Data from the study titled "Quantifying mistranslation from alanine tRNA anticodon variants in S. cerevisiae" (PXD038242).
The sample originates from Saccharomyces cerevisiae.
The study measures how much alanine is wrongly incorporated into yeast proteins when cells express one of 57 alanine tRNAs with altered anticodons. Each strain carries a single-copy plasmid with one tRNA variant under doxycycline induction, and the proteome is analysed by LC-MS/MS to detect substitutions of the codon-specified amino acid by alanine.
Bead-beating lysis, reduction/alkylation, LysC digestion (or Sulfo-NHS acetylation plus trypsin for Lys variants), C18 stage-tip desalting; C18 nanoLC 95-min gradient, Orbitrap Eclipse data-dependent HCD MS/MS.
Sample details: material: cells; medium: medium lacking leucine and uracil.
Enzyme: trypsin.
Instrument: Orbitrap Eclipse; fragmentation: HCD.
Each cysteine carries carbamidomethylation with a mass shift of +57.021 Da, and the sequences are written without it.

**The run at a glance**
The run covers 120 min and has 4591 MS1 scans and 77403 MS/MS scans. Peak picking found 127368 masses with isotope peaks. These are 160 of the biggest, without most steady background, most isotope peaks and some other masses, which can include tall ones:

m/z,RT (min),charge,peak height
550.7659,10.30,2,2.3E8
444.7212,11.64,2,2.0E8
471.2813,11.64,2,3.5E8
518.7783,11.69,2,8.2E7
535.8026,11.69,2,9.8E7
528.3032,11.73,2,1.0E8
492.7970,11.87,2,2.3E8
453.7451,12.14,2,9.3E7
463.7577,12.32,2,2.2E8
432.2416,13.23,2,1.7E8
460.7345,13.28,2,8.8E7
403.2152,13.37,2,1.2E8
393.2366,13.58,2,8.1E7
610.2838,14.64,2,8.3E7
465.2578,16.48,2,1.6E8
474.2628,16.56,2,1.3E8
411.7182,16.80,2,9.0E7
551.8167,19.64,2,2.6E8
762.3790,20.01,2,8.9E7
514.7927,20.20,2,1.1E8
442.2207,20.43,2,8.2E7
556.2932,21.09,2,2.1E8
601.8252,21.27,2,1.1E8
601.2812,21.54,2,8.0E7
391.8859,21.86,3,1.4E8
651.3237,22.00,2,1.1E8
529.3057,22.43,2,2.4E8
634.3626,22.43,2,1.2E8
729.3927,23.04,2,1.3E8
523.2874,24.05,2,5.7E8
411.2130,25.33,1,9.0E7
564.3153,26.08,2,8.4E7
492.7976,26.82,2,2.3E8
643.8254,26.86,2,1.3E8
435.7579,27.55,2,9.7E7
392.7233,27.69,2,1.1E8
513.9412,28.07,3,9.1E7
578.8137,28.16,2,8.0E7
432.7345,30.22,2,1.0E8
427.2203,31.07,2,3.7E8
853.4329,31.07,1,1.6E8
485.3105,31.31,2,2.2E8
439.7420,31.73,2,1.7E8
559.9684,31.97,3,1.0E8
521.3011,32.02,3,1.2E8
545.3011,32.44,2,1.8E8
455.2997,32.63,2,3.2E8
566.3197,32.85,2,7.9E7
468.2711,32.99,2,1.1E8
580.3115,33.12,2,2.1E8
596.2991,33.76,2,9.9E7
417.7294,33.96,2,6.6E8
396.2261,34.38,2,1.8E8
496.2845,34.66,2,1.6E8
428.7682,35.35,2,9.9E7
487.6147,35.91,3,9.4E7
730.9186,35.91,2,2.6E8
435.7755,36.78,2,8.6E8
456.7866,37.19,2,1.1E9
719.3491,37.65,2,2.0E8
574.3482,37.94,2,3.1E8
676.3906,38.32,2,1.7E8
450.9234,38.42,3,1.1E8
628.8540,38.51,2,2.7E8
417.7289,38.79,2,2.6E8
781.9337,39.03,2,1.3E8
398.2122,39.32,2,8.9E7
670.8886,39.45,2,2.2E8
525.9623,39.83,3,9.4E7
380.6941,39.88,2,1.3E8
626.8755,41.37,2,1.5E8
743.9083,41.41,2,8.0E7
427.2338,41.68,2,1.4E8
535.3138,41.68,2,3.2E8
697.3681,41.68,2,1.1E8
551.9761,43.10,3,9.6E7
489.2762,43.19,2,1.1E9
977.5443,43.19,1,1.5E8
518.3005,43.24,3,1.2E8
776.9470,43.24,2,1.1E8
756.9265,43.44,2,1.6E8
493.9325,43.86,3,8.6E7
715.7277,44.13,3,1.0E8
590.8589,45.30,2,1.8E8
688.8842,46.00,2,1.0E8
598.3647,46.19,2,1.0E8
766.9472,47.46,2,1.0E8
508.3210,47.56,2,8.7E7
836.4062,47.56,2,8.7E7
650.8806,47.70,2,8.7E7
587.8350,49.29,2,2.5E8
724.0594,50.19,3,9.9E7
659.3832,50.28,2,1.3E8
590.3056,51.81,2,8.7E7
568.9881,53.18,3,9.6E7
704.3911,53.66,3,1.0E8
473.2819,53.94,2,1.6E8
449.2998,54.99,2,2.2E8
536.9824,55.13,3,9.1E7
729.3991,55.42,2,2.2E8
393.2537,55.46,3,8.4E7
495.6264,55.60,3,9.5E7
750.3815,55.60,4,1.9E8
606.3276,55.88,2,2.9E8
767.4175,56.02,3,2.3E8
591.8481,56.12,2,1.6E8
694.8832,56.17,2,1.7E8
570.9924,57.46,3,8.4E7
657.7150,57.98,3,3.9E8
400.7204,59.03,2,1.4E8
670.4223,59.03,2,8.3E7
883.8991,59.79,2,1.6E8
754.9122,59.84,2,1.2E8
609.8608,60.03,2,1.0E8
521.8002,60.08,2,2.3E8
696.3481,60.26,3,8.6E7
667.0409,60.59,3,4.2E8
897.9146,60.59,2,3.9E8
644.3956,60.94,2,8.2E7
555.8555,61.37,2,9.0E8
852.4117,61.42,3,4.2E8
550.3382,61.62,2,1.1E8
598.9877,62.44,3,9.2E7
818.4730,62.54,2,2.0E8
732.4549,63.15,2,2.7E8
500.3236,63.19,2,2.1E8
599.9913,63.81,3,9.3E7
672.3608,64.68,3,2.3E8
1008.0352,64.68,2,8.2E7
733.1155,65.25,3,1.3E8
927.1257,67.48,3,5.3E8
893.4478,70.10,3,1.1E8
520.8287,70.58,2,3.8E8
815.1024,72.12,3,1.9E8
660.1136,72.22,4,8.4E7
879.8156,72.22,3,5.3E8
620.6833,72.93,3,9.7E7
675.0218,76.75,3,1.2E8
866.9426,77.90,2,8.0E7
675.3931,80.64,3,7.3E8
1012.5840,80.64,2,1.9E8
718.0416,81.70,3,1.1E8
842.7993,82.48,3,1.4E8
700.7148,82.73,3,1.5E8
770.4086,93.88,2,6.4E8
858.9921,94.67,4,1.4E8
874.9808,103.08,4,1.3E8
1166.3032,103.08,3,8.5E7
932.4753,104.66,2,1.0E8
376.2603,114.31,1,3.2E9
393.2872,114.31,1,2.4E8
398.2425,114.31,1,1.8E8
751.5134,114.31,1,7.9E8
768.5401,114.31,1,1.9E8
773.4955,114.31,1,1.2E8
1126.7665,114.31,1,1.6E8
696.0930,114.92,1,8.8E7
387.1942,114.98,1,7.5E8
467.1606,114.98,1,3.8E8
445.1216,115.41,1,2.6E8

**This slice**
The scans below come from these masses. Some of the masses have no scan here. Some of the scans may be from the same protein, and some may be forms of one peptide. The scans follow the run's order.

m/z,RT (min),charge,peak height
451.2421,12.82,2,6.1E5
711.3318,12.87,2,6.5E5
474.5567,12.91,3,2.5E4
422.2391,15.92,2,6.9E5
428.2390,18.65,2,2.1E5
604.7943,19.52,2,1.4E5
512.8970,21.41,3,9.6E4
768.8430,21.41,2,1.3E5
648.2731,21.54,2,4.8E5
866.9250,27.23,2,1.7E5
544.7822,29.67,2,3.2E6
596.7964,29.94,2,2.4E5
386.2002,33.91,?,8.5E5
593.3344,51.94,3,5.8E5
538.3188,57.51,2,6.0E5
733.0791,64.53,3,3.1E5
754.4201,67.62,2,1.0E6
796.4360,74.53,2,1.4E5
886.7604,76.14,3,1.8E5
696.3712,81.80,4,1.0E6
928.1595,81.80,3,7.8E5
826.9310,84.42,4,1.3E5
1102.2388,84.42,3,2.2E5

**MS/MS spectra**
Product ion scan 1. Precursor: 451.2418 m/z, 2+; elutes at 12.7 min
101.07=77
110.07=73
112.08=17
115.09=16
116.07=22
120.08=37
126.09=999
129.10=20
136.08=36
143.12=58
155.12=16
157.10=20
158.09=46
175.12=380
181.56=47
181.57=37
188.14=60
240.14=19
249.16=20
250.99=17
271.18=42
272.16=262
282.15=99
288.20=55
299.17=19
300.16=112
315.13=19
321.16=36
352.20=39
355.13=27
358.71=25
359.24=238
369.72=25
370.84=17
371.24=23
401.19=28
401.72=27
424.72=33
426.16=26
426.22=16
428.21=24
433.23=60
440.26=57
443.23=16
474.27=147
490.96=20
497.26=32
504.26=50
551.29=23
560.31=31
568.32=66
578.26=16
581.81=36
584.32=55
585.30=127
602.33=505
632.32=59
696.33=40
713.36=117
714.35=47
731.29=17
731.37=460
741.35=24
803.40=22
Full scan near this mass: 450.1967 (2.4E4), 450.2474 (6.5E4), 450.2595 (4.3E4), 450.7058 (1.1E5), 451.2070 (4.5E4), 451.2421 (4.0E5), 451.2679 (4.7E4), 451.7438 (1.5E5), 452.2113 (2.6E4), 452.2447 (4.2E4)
Assignment: K[+42.0106]EQDAIR
Certainty: 0.98
Protein: Protein ERP5 (ERP5, P38819)
Ions assigned: {"101.07": "Imm-Q", "126.09": "Imm-K(ac)-NH3", "143.12": "a1", "158.09": "y1-NH3", "175.12": "y1", "271.18": "y2-NH3", "272.16": "a2", "282.15": "b2-H2O", "288.20": "y2", "300.16": "b2", "315.13": "QDA internal", "359.24": "y3", "428.21": "b3", "474.27": "y4", "584.32": "y5-H2O", "585.30": "y5-NH3", "602.33": "y5", "713.36": "y6-H2O", "731.37": "y6"}

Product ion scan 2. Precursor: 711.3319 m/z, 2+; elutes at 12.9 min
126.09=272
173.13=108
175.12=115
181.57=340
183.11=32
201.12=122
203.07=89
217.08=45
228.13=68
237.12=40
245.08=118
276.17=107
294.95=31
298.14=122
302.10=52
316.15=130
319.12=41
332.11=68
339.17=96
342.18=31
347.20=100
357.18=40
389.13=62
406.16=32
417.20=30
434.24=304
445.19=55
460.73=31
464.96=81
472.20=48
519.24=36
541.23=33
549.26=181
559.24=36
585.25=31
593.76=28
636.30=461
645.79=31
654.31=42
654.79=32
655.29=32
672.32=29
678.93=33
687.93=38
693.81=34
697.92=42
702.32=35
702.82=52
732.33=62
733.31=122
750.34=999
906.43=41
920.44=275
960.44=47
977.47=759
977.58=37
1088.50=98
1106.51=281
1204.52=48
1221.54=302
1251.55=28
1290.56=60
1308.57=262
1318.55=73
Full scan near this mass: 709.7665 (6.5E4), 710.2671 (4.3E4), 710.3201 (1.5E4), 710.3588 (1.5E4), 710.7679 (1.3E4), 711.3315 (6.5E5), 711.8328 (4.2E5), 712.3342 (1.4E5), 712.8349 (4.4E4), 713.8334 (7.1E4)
Assignment: LSDEGK[+42.0106]NSDSATR
Certainty: 0.99
Protein: Protein SGT1 (SGT1, Q08446)
Ions assigned: {"126.09": "Imm-K(ac)-NH3", "173.13": "a2", "175.12": "y1", "183.11": "b2-H2O", "201.12": "b2", "203.07": "SD internal", "217.08": "DE-CO internal", "228.13": "GK[+42.0106] internal", "245.08": "DE internal", "276.17": "y2", "298.14": "b3-H2O", "302.10": "DEG internal", "316.15": "b3", "332.11": "SDE internal", "339.17": "EGK[+42.0106]-H2O internal", "342.18": "GK[+42.0106]N internal", "347.20": "y3", "357.18": "EGK[+42.0106] internal", "389.13": "SDEG internal", "417.20": "a4", "434.24": "y4", "445.19": "b4", "460.73": "y8++", "472.20": "DEGK[+42.0106] internal", "549.26": "y5", "636.30": "y6", "645.79": "y12-H2O++", "654.31": "b6-H2O", "654.79": "y12++", "655.29": "y12++ isotope", "672.32": "b6", "702.32": "prec-H2O++", "702.82": "prec-NH3++", "732.33": "y7-H2O", "733.31": "y7-NH3", "750.34": "y7", "920.44": "y8", "960.44": "y9-NH3", "977.47": "y9", "1088.50": "y10-H2O", "1106.51": "y10", "1204.52": "y11-NH3", "1221.54": "y11", "1290.56": "y12-H2O", "1308.57": "y12"}

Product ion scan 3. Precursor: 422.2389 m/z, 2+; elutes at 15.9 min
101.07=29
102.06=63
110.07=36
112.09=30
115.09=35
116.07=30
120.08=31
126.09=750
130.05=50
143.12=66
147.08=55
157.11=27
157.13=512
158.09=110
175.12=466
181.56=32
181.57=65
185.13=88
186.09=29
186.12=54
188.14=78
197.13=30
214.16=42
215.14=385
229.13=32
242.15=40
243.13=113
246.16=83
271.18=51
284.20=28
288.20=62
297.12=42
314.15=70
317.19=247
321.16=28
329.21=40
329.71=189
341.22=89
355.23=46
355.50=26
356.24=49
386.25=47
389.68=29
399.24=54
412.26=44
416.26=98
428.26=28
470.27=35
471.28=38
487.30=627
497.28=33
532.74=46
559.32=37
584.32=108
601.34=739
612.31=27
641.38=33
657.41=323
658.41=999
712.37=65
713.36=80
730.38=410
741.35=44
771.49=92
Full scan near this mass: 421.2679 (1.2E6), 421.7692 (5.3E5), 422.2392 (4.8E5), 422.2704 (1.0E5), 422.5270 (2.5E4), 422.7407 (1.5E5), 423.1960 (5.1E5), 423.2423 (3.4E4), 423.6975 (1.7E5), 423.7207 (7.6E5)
Assignment: LENAQLR
Certainty: 0.99
Protein: Adenylyltransferase and sulfurtransferase UBA4 (UBA4, P38820)
Ions assigned: {"101.07": "Imm-Q", "102.06": "Imm-E", "112.09": "Imm-R-NH3", "157.11": "y1-H2O", "158.09": "y1-NH3", "175.12": "y1", "186.09": "NA internal", "214.16": "QL-CO internal", "215.14": "a2", "242.15": "QL internal", "243.13": "b2", "271.18": "y2-NH3", "288.20": "y2", "314.15": "NAQ internal", "399.24": "y3-NH3", "416.26": "y3", "470.27": "y4-NH3", "487.30": "y4", "584.32": "y5-NH3", "601.34": "y5", "712.37": "y6-H2O", "713.36": "y6-NH3", "730.38": "y6"}

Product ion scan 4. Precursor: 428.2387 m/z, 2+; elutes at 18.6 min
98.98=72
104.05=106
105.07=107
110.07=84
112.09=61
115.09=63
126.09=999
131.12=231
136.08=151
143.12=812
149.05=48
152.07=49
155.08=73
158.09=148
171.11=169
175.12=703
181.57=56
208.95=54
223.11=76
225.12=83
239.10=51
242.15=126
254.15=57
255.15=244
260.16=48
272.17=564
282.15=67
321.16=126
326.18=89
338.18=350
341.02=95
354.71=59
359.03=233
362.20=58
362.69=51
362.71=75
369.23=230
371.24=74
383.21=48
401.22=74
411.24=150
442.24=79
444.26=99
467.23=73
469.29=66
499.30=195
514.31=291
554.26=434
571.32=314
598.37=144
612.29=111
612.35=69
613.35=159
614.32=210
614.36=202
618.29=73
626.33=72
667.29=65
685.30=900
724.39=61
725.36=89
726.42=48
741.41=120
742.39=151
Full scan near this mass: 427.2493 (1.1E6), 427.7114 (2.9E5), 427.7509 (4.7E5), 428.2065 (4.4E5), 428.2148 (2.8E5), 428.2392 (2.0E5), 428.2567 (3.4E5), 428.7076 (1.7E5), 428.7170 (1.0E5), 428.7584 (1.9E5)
Assignment: IQDLNPR
Certainty: 0.99
Protein: DNA damage tolerance protein RHC31 (AOS1, Q06624)
Ions assigned: {"112.09": "Imm-R-NH3", "158.09": "y1-NH3", "175.12": "y1", "225.12": "b2-NH3", "242.15": "b2", "255.15": "y2-NH3", "272.17": "y2", "362.69": "y6-H2O++", "499.30": "y4", "614.32": "y5", "725.36": "y6-NH3", "742.39": "y6"}

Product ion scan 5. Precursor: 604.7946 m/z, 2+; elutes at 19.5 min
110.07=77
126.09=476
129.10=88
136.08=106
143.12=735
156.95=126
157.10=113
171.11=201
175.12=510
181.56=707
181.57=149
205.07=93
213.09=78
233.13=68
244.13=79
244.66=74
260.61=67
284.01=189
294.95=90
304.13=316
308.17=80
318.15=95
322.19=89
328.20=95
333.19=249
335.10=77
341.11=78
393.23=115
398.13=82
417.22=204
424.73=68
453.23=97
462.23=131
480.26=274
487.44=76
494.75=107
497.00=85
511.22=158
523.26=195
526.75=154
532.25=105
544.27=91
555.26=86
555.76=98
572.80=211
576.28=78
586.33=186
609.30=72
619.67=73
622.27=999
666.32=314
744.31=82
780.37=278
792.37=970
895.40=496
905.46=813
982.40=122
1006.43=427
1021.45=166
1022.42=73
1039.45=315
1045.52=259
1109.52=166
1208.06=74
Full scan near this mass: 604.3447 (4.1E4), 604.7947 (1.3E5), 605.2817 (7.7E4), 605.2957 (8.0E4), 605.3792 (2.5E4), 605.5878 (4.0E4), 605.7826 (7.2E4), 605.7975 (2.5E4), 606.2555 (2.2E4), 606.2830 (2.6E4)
Assignment: VGM[+15.9949]LK[+42.0106]CESAR
Certainty: 0.99
Protein: Adenylyltransferase and sulfurtransferase UBA4 (UBA4, P38820)
Ions assigned: {"126.09": "Imm-K(ac)-NH3", "129.10": "a2", "143.12": "Imm-K(ac)", "157.10": "b2", "175.12": "y1", "304.13": "b3", "318.15": "GM[+15.9949]L internal", "333.19": "y3", "417.22": "b4", "453.23": "y7++", "462.23": "y4", "494.75": "y8-CH4SO++", "523.26": "y9-CH4SO++", "526.75": "y8++", "555.26": "y9++", "555.76": "y9++ isotope", "572.80": "prec-CH4SO++", "622.27": "y5", "792.37": "y6", "905.46": "y7", "1045.52": "y9-CH4SO", "1109.52": "y9"}

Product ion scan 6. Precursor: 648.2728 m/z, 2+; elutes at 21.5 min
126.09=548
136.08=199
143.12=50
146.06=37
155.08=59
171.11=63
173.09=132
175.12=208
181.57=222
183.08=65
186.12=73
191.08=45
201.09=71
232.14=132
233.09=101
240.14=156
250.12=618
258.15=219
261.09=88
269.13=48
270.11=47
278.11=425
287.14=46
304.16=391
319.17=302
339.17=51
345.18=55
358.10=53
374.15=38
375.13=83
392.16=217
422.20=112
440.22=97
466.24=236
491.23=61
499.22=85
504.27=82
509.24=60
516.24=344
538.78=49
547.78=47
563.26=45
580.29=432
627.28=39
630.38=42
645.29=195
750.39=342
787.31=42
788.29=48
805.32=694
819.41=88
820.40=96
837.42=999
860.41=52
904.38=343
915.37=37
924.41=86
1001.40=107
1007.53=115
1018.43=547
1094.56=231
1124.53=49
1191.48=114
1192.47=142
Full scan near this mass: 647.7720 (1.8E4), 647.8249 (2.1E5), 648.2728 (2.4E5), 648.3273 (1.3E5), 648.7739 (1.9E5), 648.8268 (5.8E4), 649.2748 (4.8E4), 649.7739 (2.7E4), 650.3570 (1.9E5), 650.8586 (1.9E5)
Assignment: NYNVCEPDER
Certainty: 0.99
Protein: Adenylyltransferase and sulfurtransferase UBA4 (UBA4, P38820)
Ions assigned: {"136.08": "Imm-Y", "175.12": "y1", "250.12": "a2", "261.09": "b2-NH3", "278.11": "b2", "287.14": "y2-NH3", "304.16": "y2", "374.15": "b3-H2O", "375.13": "b3-NH3", "392.16": "b3", "491.23": "b4", "499.22": "y4-NH3", "516.24": "y4", "627.28": "y5-H2O", "645.29": "y5", "787.31": "y6-H2O", "788.29": "y6-NH3", "805.32": "y6", "904.38": "y7", "1001.40": "y8-NH3", "1018.43": "y8"}

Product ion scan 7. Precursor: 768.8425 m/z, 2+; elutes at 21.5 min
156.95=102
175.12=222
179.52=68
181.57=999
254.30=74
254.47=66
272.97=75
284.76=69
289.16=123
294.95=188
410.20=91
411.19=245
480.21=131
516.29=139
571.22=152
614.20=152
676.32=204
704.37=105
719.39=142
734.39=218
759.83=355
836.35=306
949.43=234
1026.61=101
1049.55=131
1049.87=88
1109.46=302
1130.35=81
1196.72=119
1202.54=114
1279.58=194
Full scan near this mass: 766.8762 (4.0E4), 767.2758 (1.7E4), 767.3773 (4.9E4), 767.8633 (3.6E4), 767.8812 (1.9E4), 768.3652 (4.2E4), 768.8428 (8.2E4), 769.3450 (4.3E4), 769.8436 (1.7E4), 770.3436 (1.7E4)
Assignment: QEK[+42.0106]CLCCGK[+42.0106]NR
Certainty: 0.90
Protein: Adenylyltransferase and sulfurtransferase UBA4 (UBA4, P38820)
Ions assigned: {"175.12": "y1", "289.16": "y2", "410.20": "b3-H2O", "411.19": "b3-NH3", "516.29": "y4", "571.22": "b4-NH3", "676.32": "y5", "759.83": "prec-H2O++", "836.35": "y6", "949.43": "y7", "1109.46": "y8", "1279.58": "y9"}

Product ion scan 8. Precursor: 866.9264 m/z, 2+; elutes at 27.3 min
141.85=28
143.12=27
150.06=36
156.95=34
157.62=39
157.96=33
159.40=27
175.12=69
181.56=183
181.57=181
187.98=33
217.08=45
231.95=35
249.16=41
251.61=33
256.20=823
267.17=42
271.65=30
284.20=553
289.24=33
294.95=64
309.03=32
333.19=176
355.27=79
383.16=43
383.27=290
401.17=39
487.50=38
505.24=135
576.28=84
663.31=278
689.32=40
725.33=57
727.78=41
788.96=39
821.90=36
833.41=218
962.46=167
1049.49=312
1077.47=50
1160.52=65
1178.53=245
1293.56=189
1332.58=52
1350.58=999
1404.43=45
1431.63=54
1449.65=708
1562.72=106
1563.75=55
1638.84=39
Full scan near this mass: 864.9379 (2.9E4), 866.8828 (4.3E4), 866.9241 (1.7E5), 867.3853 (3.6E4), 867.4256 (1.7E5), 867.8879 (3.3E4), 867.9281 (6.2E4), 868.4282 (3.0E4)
Assignment: K[+42.0106]LVGDESEK[+42.0106]SAGDASR
Certainty: 0.90
Protein: 1,3-beta-glucan synthase component GSC2 (GSC2, P40989)
Ions assigned: {"143.12": "a1", "175.12": "y1", "217.08": "ES internal", "256.20": "a2", "267.17": "b2-NH3", "284.20": "b2", "333.19": "y3", "355.27": "a3", "383.27": "b3", "401.17": "VGDE internal", "505.24": "y5", "576.28": "y6", "663.31": "y7", "725.33": "y14++", "833.41": "y8", "962.46": "y9", "1049.49": "y10", "1160.52": "y11-H2O", "1178.53": "y11", "1293.56": "y12", "1332.58": "y13-H2O", "1350.58": "y13", "1431.63": "y14-H2O", "1449.65": "y14"}

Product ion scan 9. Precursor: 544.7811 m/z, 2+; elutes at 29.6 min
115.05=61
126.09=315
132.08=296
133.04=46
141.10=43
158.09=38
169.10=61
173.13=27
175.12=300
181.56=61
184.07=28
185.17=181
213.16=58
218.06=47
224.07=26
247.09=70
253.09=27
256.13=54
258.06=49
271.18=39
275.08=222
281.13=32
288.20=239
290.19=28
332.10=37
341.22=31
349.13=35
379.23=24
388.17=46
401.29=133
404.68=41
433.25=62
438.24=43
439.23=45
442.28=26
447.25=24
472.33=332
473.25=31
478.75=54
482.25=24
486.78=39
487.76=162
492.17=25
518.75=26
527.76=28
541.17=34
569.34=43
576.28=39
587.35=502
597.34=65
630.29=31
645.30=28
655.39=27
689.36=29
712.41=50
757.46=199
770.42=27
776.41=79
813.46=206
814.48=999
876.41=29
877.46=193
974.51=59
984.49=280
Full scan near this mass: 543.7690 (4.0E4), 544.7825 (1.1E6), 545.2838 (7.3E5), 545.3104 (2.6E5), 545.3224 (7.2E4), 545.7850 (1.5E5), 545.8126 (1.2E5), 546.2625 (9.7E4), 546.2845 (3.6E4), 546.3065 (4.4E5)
Assignment: NCGK[+42.0106]DAIIR
Certainty: 0.99
Protein: Superoxide dismutase 1 copper chaperone (CCS1, P40202)
Ions assigned: {"126.09": "Imm-K(ac)-NH3", "133.04": "Imm-C(cam)", "158.09": "y1-NH3", "175.12": "y1", "218.06": "CG internal", "247.09": "a2", "258.06": "b2-NH3", "271.18": "y2-NH3", "275.08": "b2", "288.20": "y2", "332.10": "b3", "379.23": "y6++", "388.17": "CGK[+42.0106] internal", "401.29": "y3", "472.33": "y4", "478.75": "y8-H2O++", "487.76": "y8++", "569.34": "y5-H2O", "587.35": "y5", "757.46": "y6", "814.48": "y7", "974.51": "y8"}

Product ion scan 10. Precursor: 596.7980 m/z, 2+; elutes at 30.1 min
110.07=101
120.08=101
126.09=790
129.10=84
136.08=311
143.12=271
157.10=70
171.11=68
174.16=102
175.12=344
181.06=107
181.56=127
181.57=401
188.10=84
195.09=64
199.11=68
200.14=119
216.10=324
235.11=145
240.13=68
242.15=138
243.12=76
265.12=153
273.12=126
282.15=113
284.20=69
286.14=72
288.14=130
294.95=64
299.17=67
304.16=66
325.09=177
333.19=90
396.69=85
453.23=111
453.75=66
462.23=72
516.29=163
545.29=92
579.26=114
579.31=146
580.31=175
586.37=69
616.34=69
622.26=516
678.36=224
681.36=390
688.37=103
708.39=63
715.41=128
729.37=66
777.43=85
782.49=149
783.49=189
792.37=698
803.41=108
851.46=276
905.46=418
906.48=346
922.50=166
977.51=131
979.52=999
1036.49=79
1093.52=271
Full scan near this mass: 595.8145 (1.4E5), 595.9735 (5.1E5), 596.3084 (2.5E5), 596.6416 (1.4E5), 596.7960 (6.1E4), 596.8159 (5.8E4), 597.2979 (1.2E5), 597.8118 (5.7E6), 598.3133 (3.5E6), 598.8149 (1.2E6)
Relative to scan 5, the neutral mass is about 15.99 Da lighter. Recurring here: scan 5's b2, y1, y3, y4, y5, y6, y7 and y7++. Moved by the same mass: scan 5's b3 to 288.14, y9 to 1093.52.
Assignment: VGMLK[+42.0106]CESAR
Certainty: 0.99
Protein: Adenylyltransferase and sulfurtransferase UBA4 (UBA4, P38820)
Ions assigned: {"126.09": "Imm-K(ac)-NH3", "129.10": "a2", "143.12": "Imm-K(ac)", "157.10": "b2", "175.12": "y1", "288.14": "b3", "333.19": "y3", "396.69": "y6++", "453.23": "y7++", "462.23": "y4", "622.26": "y5", "792.37": "y6", "905.46": "y7", "1036.49": "y8", "1093.52": "y9"}

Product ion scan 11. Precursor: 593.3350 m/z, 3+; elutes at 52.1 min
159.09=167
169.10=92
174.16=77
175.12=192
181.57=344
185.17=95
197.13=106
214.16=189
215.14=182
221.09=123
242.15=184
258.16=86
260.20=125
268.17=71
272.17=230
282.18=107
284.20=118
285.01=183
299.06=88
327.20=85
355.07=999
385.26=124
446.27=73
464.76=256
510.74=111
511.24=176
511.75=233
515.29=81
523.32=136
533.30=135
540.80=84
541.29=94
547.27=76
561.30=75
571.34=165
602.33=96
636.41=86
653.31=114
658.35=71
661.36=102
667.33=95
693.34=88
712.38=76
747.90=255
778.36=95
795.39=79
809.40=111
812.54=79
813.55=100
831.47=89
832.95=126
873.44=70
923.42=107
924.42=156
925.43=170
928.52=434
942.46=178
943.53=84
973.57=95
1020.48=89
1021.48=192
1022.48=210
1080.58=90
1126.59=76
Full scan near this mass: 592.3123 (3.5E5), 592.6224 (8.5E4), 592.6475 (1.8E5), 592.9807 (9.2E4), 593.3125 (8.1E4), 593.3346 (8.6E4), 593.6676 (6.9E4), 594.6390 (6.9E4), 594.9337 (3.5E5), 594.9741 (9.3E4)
Assignment: LK[+42.0106]ATLEHDLEIK[+42.0106]QR
Certainty: 0.40
Protein: 2-hydroxy-palmitic acid dioxygenase MPO1 (MPO1, P25338), if the peptide is right
Ions assigned: {"175.12": "y1", "284.20": "b2", "540.80": "y8++", "541.29": "y8++ isotope", "712.38": "y11++", "747.90": "y12++", "832.95": "y13++", "1080.58": "y8"}

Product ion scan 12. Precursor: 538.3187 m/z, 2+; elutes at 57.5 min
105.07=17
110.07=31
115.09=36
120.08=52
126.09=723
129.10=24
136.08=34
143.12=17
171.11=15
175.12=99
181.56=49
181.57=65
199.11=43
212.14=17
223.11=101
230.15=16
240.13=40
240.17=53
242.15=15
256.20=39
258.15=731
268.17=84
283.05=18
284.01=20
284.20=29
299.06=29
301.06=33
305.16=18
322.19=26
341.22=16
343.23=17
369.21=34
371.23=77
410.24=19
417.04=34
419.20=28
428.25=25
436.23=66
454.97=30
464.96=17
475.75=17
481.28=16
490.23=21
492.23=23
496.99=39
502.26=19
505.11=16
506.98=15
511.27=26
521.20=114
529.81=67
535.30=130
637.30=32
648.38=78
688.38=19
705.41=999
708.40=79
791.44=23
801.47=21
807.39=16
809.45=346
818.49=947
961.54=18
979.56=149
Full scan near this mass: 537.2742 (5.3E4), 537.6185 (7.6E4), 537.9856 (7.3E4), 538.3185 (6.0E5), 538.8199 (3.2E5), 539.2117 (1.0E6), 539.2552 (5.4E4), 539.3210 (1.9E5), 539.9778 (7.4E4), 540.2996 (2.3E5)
Assignment: SK[+42.0106]IGLVNFR
Certainty: 0.98
Protein: Protein SGT1 (SGT1, Q08446)
Ions assigned: {"120.08": "Imm-F", "126.09": "Imm-K(ac)-NH3", "143.12": "Imm-K(ac)", "171.11": "IG internal", "175.12": "y1", "230.15": "a2", "240.13": "b2-H2O", "256.20": "K[+42.0106]I-CO internal", "258.15": "b2", "284.20": "K[+42.0106]I internal", "305.16": "y2-NH3", "322.19": "y2", "341.22": "K[+42.0106]IG internal", "343.23": "a3", "369.21": "b7-NH3++", "371.23": "b3", "410.24": "b4-H2O", "419.20": "y3-NH3", "428.25": "b4", "436.23": "y3", "529.81": "prec-NH3++", "535.30": "y4", "648.38": "y5", "688.38": "y6-NH3", "705.41": "y6", "801.47": "y7-NH3", "818.49": "y7"}

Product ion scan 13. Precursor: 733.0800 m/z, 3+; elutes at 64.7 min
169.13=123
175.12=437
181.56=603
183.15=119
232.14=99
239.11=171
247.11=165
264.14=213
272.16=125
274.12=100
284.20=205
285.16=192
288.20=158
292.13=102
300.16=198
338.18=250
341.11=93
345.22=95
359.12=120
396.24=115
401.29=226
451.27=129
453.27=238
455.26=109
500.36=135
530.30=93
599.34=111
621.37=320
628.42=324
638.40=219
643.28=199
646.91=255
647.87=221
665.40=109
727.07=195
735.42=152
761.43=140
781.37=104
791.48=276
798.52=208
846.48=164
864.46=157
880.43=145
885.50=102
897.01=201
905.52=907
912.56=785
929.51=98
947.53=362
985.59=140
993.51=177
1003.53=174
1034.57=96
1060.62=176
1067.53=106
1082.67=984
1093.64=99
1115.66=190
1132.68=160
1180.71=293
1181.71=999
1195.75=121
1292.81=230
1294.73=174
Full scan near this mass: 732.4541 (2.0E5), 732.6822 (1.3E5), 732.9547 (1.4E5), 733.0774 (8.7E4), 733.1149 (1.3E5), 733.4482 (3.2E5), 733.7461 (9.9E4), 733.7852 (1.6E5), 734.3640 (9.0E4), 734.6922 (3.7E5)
Assignment: QYITK[+42.0106]LNPHINVVTYPVR
Certainty: 0.99
Protein: Adenylyltransferase and sulfurtransferase UBA4 (UBA4, P38820)
Ions assigned: {"175.12": "y1", "264.14": "a2", "274.12": "b2-H2O", "292.13": "b2", "599.34": "y10++", "647.87": "y11++", "727.07": "prec-H2O+++", "761.43": "y13++", "846.48": "y14++", "897.01": "y15++", "947.53": "y8", "1060.62": "y9", "1294.73": "y11"}

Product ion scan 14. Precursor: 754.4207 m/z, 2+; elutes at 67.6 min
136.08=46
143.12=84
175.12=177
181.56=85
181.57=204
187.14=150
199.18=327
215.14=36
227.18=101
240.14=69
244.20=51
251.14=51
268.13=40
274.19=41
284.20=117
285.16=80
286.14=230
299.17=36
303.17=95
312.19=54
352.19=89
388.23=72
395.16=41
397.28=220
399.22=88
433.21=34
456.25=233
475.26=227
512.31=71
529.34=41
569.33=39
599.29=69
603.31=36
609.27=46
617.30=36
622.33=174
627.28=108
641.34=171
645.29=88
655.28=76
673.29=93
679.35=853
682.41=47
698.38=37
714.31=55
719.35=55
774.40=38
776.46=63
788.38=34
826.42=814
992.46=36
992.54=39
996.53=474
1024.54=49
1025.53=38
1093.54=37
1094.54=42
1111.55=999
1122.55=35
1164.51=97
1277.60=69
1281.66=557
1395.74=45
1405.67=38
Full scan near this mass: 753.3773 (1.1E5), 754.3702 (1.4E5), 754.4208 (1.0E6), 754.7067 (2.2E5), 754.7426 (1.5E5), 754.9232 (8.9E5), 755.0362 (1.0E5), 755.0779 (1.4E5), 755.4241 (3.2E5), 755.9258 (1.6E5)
Assignment: LLK[+42.0106]DK[+42.0106]FGFSNVR
Certainty: 0.90
Protein: Adenylyltransferase and sulfurtransferase UBA4 (UBA4, P38820)
Ions assigned: {"143.12": "Imm-K(ac)", "175.12": "y1", "199.18": "a2", "227.18": "b2", "274.19": "y2", "284.20": "LK[+42.0106] internal", "286.14": "K[+42.0106]D internal", "388.23": "y3", "397.28": "b3", "399.22": "LK[+42.0106]D internal", "433.21": "DK[+42.0106]F internal", "456.25": "K[+42.0106]DK[+42.0106] internal", "475.26": "y4", "512.31": "b4", "569.33": "LK[+42.0106]DK[+42.0106] internal", "603.31": "K[+42.0106]DK[+42.0106]F internal", "622.33": "y5", "641.34": "y10++", "679.35": "y6", "682.41": "b5", "826.42": "y7", "996.53": "y8", "1093.54": "y9-H2O", "1094.54": "y9-H2O isotope", "1111.55": "y9", "1281.66": "y10"}

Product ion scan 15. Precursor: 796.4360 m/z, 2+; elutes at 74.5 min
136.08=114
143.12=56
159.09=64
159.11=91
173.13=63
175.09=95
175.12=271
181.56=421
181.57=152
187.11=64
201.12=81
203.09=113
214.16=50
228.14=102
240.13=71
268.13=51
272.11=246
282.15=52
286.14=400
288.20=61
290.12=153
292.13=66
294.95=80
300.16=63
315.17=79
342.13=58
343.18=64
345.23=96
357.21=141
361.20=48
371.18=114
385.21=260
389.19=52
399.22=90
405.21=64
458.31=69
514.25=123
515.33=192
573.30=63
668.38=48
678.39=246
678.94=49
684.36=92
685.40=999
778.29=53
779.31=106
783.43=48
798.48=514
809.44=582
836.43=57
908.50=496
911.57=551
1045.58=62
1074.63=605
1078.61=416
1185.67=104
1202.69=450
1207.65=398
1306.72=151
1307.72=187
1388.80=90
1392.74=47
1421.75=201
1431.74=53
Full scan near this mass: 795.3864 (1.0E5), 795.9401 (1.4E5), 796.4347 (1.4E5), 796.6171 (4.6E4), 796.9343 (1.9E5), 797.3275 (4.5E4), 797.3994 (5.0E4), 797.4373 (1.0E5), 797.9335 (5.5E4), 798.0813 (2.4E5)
Assignment: K[+42.0106]DVEK[+42.0106]VMYGLGIR
Certainty: 0.90
Protein: Recyclin-1 (RCY1, P39531)
Ions assigned: {"136.08": "Imm-Y", "143.12": "a1", "175.12": "y1", "228.14": "GLG internal", "268.13": "b2-H2O", "282.15": "EK[+42.0106]-H2O internal", "286.14": "b2", "288.20": "y2", "300.16": "EK[+42.0106] internal", "345.23": "y3", "357.21": "a3", "385.21": "b3", "399.22": "VEK[+42.0106] internal", "458.31": "y4", "514.25": "b4", "515.33": "y5", "678.39": "y6", "684.36": "b5", "783.43": "b6", "809.44": "y7", "908.50": "y8", "1078.61": "y9", "1207.65": "y10", "1306.72": "y11", "1307.72": "y11 isotope", "1421.75": "y12"}

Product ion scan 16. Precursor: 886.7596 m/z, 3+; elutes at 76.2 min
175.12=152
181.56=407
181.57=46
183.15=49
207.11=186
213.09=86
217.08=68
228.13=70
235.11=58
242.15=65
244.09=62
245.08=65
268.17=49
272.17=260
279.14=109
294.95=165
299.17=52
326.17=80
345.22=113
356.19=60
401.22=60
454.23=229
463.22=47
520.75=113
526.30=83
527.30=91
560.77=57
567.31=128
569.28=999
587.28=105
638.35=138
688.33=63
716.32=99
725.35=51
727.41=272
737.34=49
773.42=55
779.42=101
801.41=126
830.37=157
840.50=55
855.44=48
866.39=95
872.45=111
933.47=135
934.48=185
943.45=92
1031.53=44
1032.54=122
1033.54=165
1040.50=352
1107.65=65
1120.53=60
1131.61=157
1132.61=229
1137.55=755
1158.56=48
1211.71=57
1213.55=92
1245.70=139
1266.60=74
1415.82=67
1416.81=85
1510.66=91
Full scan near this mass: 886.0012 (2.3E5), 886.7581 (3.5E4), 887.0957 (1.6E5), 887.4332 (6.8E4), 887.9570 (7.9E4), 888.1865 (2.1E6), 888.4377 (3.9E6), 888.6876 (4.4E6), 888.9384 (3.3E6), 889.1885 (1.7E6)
Assignment: AYPDLQIAYLDEEPPLNEGEEPR
Certainty: 0.99
Protein: 1,3-beta-glucan synthase component GSC2 (GSC2, P40989)
Ions assigned: {"175.12": "y1", "207.11": "a2", "213.09": "PD internal", "217.08": "DE-CO internal", "228.13": "LN internal", "235.11": "b2", "242.15": "LQ internal", "244.09": "NE internal", "245.08": "DE internal", "272.17": "y2", "326.17": "PDL internal", "401.22": "y3", "454.23": "PDLQ internal", "463.22": "y8-H2O++", "520.75": "y9++", "560.77": "y10-NH3++", "567.31": "PDLQI internal", "569.28": "y10++", "587.28": "y5", "638.35": "PDLQIA internal", "688.33": "b6", "716.32": "y6", "773.42": "a7", "801.41": "b7", "830.37": "y7", "872.45": "b8", "943.45": "y8", "1040.50": "y9", "1120.53": "y10-NH3", "1137.55": "y10", "1266.60": "y11", "1510.66": "y13"}

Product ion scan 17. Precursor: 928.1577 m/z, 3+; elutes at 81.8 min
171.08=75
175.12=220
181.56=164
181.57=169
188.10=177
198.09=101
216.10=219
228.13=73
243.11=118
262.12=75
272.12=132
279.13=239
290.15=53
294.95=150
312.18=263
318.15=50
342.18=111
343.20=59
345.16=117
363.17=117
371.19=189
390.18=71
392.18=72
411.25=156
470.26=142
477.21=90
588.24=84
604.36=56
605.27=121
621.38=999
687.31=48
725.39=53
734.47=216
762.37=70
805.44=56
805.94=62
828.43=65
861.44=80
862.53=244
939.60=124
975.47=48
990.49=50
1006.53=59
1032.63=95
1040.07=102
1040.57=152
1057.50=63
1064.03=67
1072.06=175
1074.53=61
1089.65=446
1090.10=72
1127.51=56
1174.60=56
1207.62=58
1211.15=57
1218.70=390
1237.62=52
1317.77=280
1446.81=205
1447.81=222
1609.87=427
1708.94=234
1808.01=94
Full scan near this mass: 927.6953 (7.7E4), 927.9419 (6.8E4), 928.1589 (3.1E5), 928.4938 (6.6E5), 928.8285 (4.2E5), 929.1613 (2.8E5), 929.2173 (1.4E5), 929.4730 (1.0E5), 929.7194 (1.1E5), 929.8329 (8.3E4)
Assignment: NTFNQVGDVVVYEVEGK[+42.0106]QIPIVHR
Certainty: 0.99
Protein: Signal peptidase complex catalytic subunit SEC11 (SEC11, P15367)
Ions assigned: {"175.12": "y1", "188.10": "a2", "198.09": "b2-H2O", "216.10": "b2", "228.13": "QV internal", "243.11": "NQ internal", "262.12": "FN internal", "272.12": "VGD internal", "312.18": "y2", "342.18": "NQV internal", "345.16": "b3-H2O", "363.17": "b3", "371.19": "VGDV internal", "390.18": "FNQ internal", "392.18": "VYE internal", "411.25": "y3", "477.21": "b4", "588.24": "b5-NH3", "604.36": "y5-NH3", "605.27": "b5", "621.38": "y5", "687.31": "b6-NH3", "734.47": "y6", "805.44": "y13++", "805.94": "y13++ isotope", "862.53": "y7", "1032.63": "y8", "1040.07": "y18++", "1040.57": "y18++ isotope", "1057.50": "b10-NH3", "1074.53": "b10", "1089.65": "y9", "1218.70": "y10", "1317.77": "y11", "1446.81": "y12", "1447.81": "y12 isotope", "1609.87": "y13", "1708.94": "y14", "1808.01": "y15"}

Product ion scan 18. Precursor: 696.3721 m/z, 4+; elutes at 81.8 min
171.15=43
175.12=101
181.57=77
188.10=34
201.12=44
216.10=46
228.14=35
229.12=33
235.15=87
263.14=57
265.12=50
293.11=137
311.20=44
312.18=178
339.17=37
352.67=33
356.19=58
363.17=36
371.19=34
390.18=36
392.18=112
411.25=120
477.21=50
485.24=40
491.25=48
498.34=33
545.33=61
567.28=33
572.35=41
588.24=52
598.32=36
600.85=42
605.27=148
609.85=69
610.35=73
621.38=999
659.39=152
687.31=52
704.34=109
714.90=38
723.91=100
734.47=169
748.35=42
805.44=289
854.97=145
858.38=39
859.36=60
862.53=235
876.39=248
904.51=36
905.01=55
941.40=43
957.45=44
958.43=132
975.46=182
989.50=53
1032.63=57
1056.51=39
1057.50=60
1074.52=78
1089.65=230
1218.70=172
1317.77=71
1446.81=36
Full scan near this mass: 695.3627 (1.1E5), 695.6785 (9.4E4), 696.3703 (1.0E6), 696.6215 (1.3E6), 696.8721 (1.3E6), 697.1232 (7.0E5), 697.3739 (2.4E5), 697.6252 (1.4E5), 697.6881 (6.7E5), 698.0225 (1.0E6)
The same neutral mass as scan 17, in a different charge state and at about the same time. Shared peaks include scan 17's y6, y7, y8, y9, y10, y11, y12 and y13++.
Assignment: NTFNQVGDVVVYEVEGK[+42.0106]QIPIVHR
Certainty: 0.99
Protein: Signal peptidase complex catalytic subunit SEC11 (SEC11, P15367)
Ions assigned: {"175.12": "y1", "188.10": "a2", "201.12": "EV-CO internal", "216.10": "b2", "228.14": "QV internal", "229.12": "EV internal", "235.15": "VY-CO internal", "263.14": "VY internal", "265.12": "YE-CO internal", "293.11": "YE internal", "311.20": "y5++", "312.18": "y2", "356.19": "GK[+42.0106]Q internal", "363.17": "b3", "371.19": "VGDV internal", "390.18": "FNQ internal", "392.18": "VYE internal", "411.25": "y3", "477.21": "b4", "485.24": "EGK[+42.0106]Q internal", "491.25": "VVYE internal", "545.33": "y9++", "588.24": "b5-NH3", "600.85": "y10-H2O++", "605.27": "b5", "609.85": "y10++", "610.35": "y10++ isotope", "621.38": "y5", "659.39": "y11++", "687.31": "b6-NH3", "704.34": "b6", "714.90": "y12-H2O++", "723.91": "y12++", "734.47": "y6", "805.44": "y13++", "854.97": "y14++", "858.38": "b8-H2O", "859.36": "b8-NH3", "862.53": "y7", "876.39": "b8", "904.51": "y15++", "905.01": "y15++ isotope", "957.45": "b9-H2O", "958.43": "b9-NH3", "975.46": "b9", "1032.63": "y8", "1056.51": "b10-H2O", "1057.50": "b10-NH3", "1074.52": "b10", "1089.65": "y9", "1218.70": "y10", "1317.77": "y11", "1446.81": "y12"}

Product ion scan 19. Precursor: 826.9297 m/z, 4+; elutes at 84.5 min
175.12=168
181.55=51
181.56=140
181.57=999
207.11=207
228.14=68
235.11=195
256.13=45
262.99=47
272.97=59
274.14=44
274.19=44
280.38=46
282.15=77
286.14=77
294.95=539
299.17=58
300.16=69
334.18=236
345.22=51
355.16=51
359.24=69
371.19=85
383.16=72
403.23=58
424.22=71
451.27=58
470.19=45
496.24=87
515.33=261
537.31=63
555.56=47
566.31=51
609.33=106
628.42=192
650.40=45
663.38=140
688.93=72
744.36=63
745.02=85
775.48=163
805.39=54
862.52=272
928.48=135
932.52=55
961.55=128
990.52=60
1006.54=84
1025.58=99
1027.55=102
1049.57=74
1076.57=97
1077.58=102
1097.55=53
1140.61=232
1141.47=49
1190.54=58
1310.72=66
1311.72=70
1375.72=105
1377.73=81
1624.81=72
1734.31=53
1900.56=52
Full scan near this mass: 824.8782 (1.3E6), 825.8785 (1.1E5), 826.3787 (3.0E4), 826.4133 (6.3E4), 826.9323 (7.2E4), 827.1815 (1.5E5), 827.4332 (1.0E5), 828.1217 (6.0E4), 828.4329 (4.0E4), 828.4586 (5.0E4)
Assignment: SFVISK[+42.0106]SLNHPENEPSSVK[+42.0106]DYSFLGVIAR
Certainty: 0.35
Protein: Superoxide dismutase 1 copper chaperone (CCS1, P40202), if the peptide is right
Ions assigned: {"175.12": "y1", "207.11": "a2", "235.11": "b2", "256.13": "SSV-H2O internal", "274.14": "SSV internal", "334.18": "b3", "359.24": "y3", "371.19": "PSSV internal", "470.19": "PENE internal", "515.33": "y5", "628.42": "y6", "775.48": "y7", "862.52": "y8", "1025.58": "y9", "1140.61": "y10", "1310.72": "y11", "1311.72": "y11 isotope", "1624.81": "b14"}

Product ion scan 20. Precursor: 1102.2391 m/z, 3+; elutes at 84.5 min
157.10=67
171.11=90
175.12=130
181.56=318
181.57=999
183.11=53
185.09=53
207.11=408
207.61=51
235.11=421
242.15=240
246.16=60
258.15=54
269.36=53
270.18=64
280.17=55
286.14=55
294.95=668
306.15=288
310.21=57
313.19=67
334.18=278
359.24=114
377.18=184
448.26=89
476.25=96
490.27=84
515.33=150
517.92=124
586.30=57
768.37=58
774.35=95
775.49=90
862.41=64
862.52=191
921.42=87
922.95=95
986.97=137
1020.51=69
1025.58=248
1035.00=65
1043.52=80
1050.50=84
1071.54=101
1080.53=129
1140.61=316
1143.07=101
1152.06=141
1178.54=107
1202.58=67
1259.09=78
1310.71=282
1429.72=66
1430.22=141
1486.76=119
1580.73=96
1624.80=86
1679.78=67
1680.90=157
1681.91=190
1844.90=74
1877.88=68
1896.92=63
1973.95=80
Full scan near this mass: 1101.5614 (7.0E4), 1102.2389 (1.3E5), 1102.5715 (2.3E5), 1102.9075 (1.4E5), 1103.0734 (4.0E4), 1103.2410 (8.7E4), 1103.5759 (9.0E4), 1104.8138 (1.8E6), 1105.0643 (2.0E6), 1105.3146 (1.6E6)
Assignment: SFVISK[+42.0106]SLNHPENEPSSVK[+42.0106]DYSFLGVIAR
Certainty: 0.40
Protein: Superoxide dismutase 1 copper chaperone (CCS1, P40202), if the peptide is right
Ions assigned: {"175.12": "y1", "207.11": "a2", "235.11": "b2", "246.16": "y2", "270.18": "LGV internal", "334.18": "b3", "359.24": "y3", "515.33": "y5", "775.49": "y7", "862.52": "y8", "1025.58": "y9", "1140.61": "y10", "1310.71": "y11", "1429.72": "y25++", "1430.22": "y25++ isotope", "1624.80": "b14", "1680.90": "y15", "1681.91": "y15 isotope"}

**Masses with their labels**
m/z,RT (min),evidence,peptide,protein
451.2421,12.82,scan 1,K[+42.0106]EQDAIR,ERP5
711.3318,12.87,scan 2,LSDEGK[+42.0106]NSDSATR,SGT1
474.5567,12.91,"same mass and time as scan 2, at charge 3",LSDEGK[+42.0106]NSDSATR,SGT1
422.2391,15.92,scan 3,LENAQLR,UBA4
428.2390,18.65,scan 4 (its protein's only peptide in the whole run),IQDLNPR,AOS1 (rests on one peptide)
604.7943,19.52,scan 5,VGM[+15.9949]LK[+42.0106]CESAR,UBA4
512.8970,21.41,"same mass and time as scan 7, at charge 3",QEK[+42.0106]CLCCGK[+42.0106]NR,UBA4
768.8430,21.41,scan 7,QEK[+42.0106]CLCCGK[+42.0106]NR,UBA4
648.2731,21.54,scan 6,NYNVCEPDER,UBA4
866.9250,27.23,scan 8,K[+42.0106]LVGDESEK[+42.0106]SAGDASR,GSC2
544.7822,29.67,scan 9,NCGK[+42.0106]DAIIR,CCS1
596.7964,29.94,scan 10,VGMLK[+42.0106]CESAR,UBA4
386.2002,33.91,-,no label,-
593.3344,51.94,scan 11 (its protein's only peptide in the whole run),LK[+42.0106]ATLEHDLEIK[+42.0106]QR (only a guess),"MPO1, if the peptide is right (rests on one peptide)"
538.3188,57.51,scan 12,SK[+42.0106]IGLVNFR,SGT1
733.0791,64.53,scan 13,QYITK[+42.0106]LNPHINVVTYPVR,UBA4
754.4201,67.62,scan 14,LLK[+42.0106]DK[+42.0106]FGFSNVR,UBA4
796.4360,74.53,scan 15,K[+42.0106]DVEK[+42.0106]VMYGLGIR,RCY1
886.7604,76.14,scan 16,AYPDLQIAYLDEEPPLNEGEEPR,GSC2
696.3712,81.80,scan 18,NTFNQVGDVVVYEVEGK[+42.0106]QIPIVHR,SEC11
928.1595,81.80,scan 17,NTFNQVGDVVVYEVEGK[+42.0106]QIPIVHR,SEC11
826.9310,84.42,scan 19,SFVISK[+42.0106]SLNHPENEPSSVK[+42.0106]DYSFLGVIAR (only a guess),"CCS1, if the peptide is right"
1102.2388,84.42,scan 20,SFVISK[+42.0106]SLNHPENEPSSVK[+42.0106]DYSFLGVIAR (only a guess),"CCS1, if the peptide is right"

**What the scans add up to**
- Scans 2 and 12: 2 peptides of Protein SGT1 (SGT1, Q08446). These scans cover residues 85-93 and 287-299 of its 395 residues.
- Scans 3, 5, 6, 7, 10, 13 and 14: 6 peptides of Adenylyltransferase and sulfurtransferase UBA4 (UBA4, P38820). These scans cover residues 18-24, 118-145, 283-293, 315-324 and 409-420 of its 440 residues.
- Scans 8 and 16: 2 peptides of 1,3-beta-glucan synthase component GSC2 (GSC2, P40989). These scans cover residues 1043-1065 and 1558-1573 of its 1895 residues.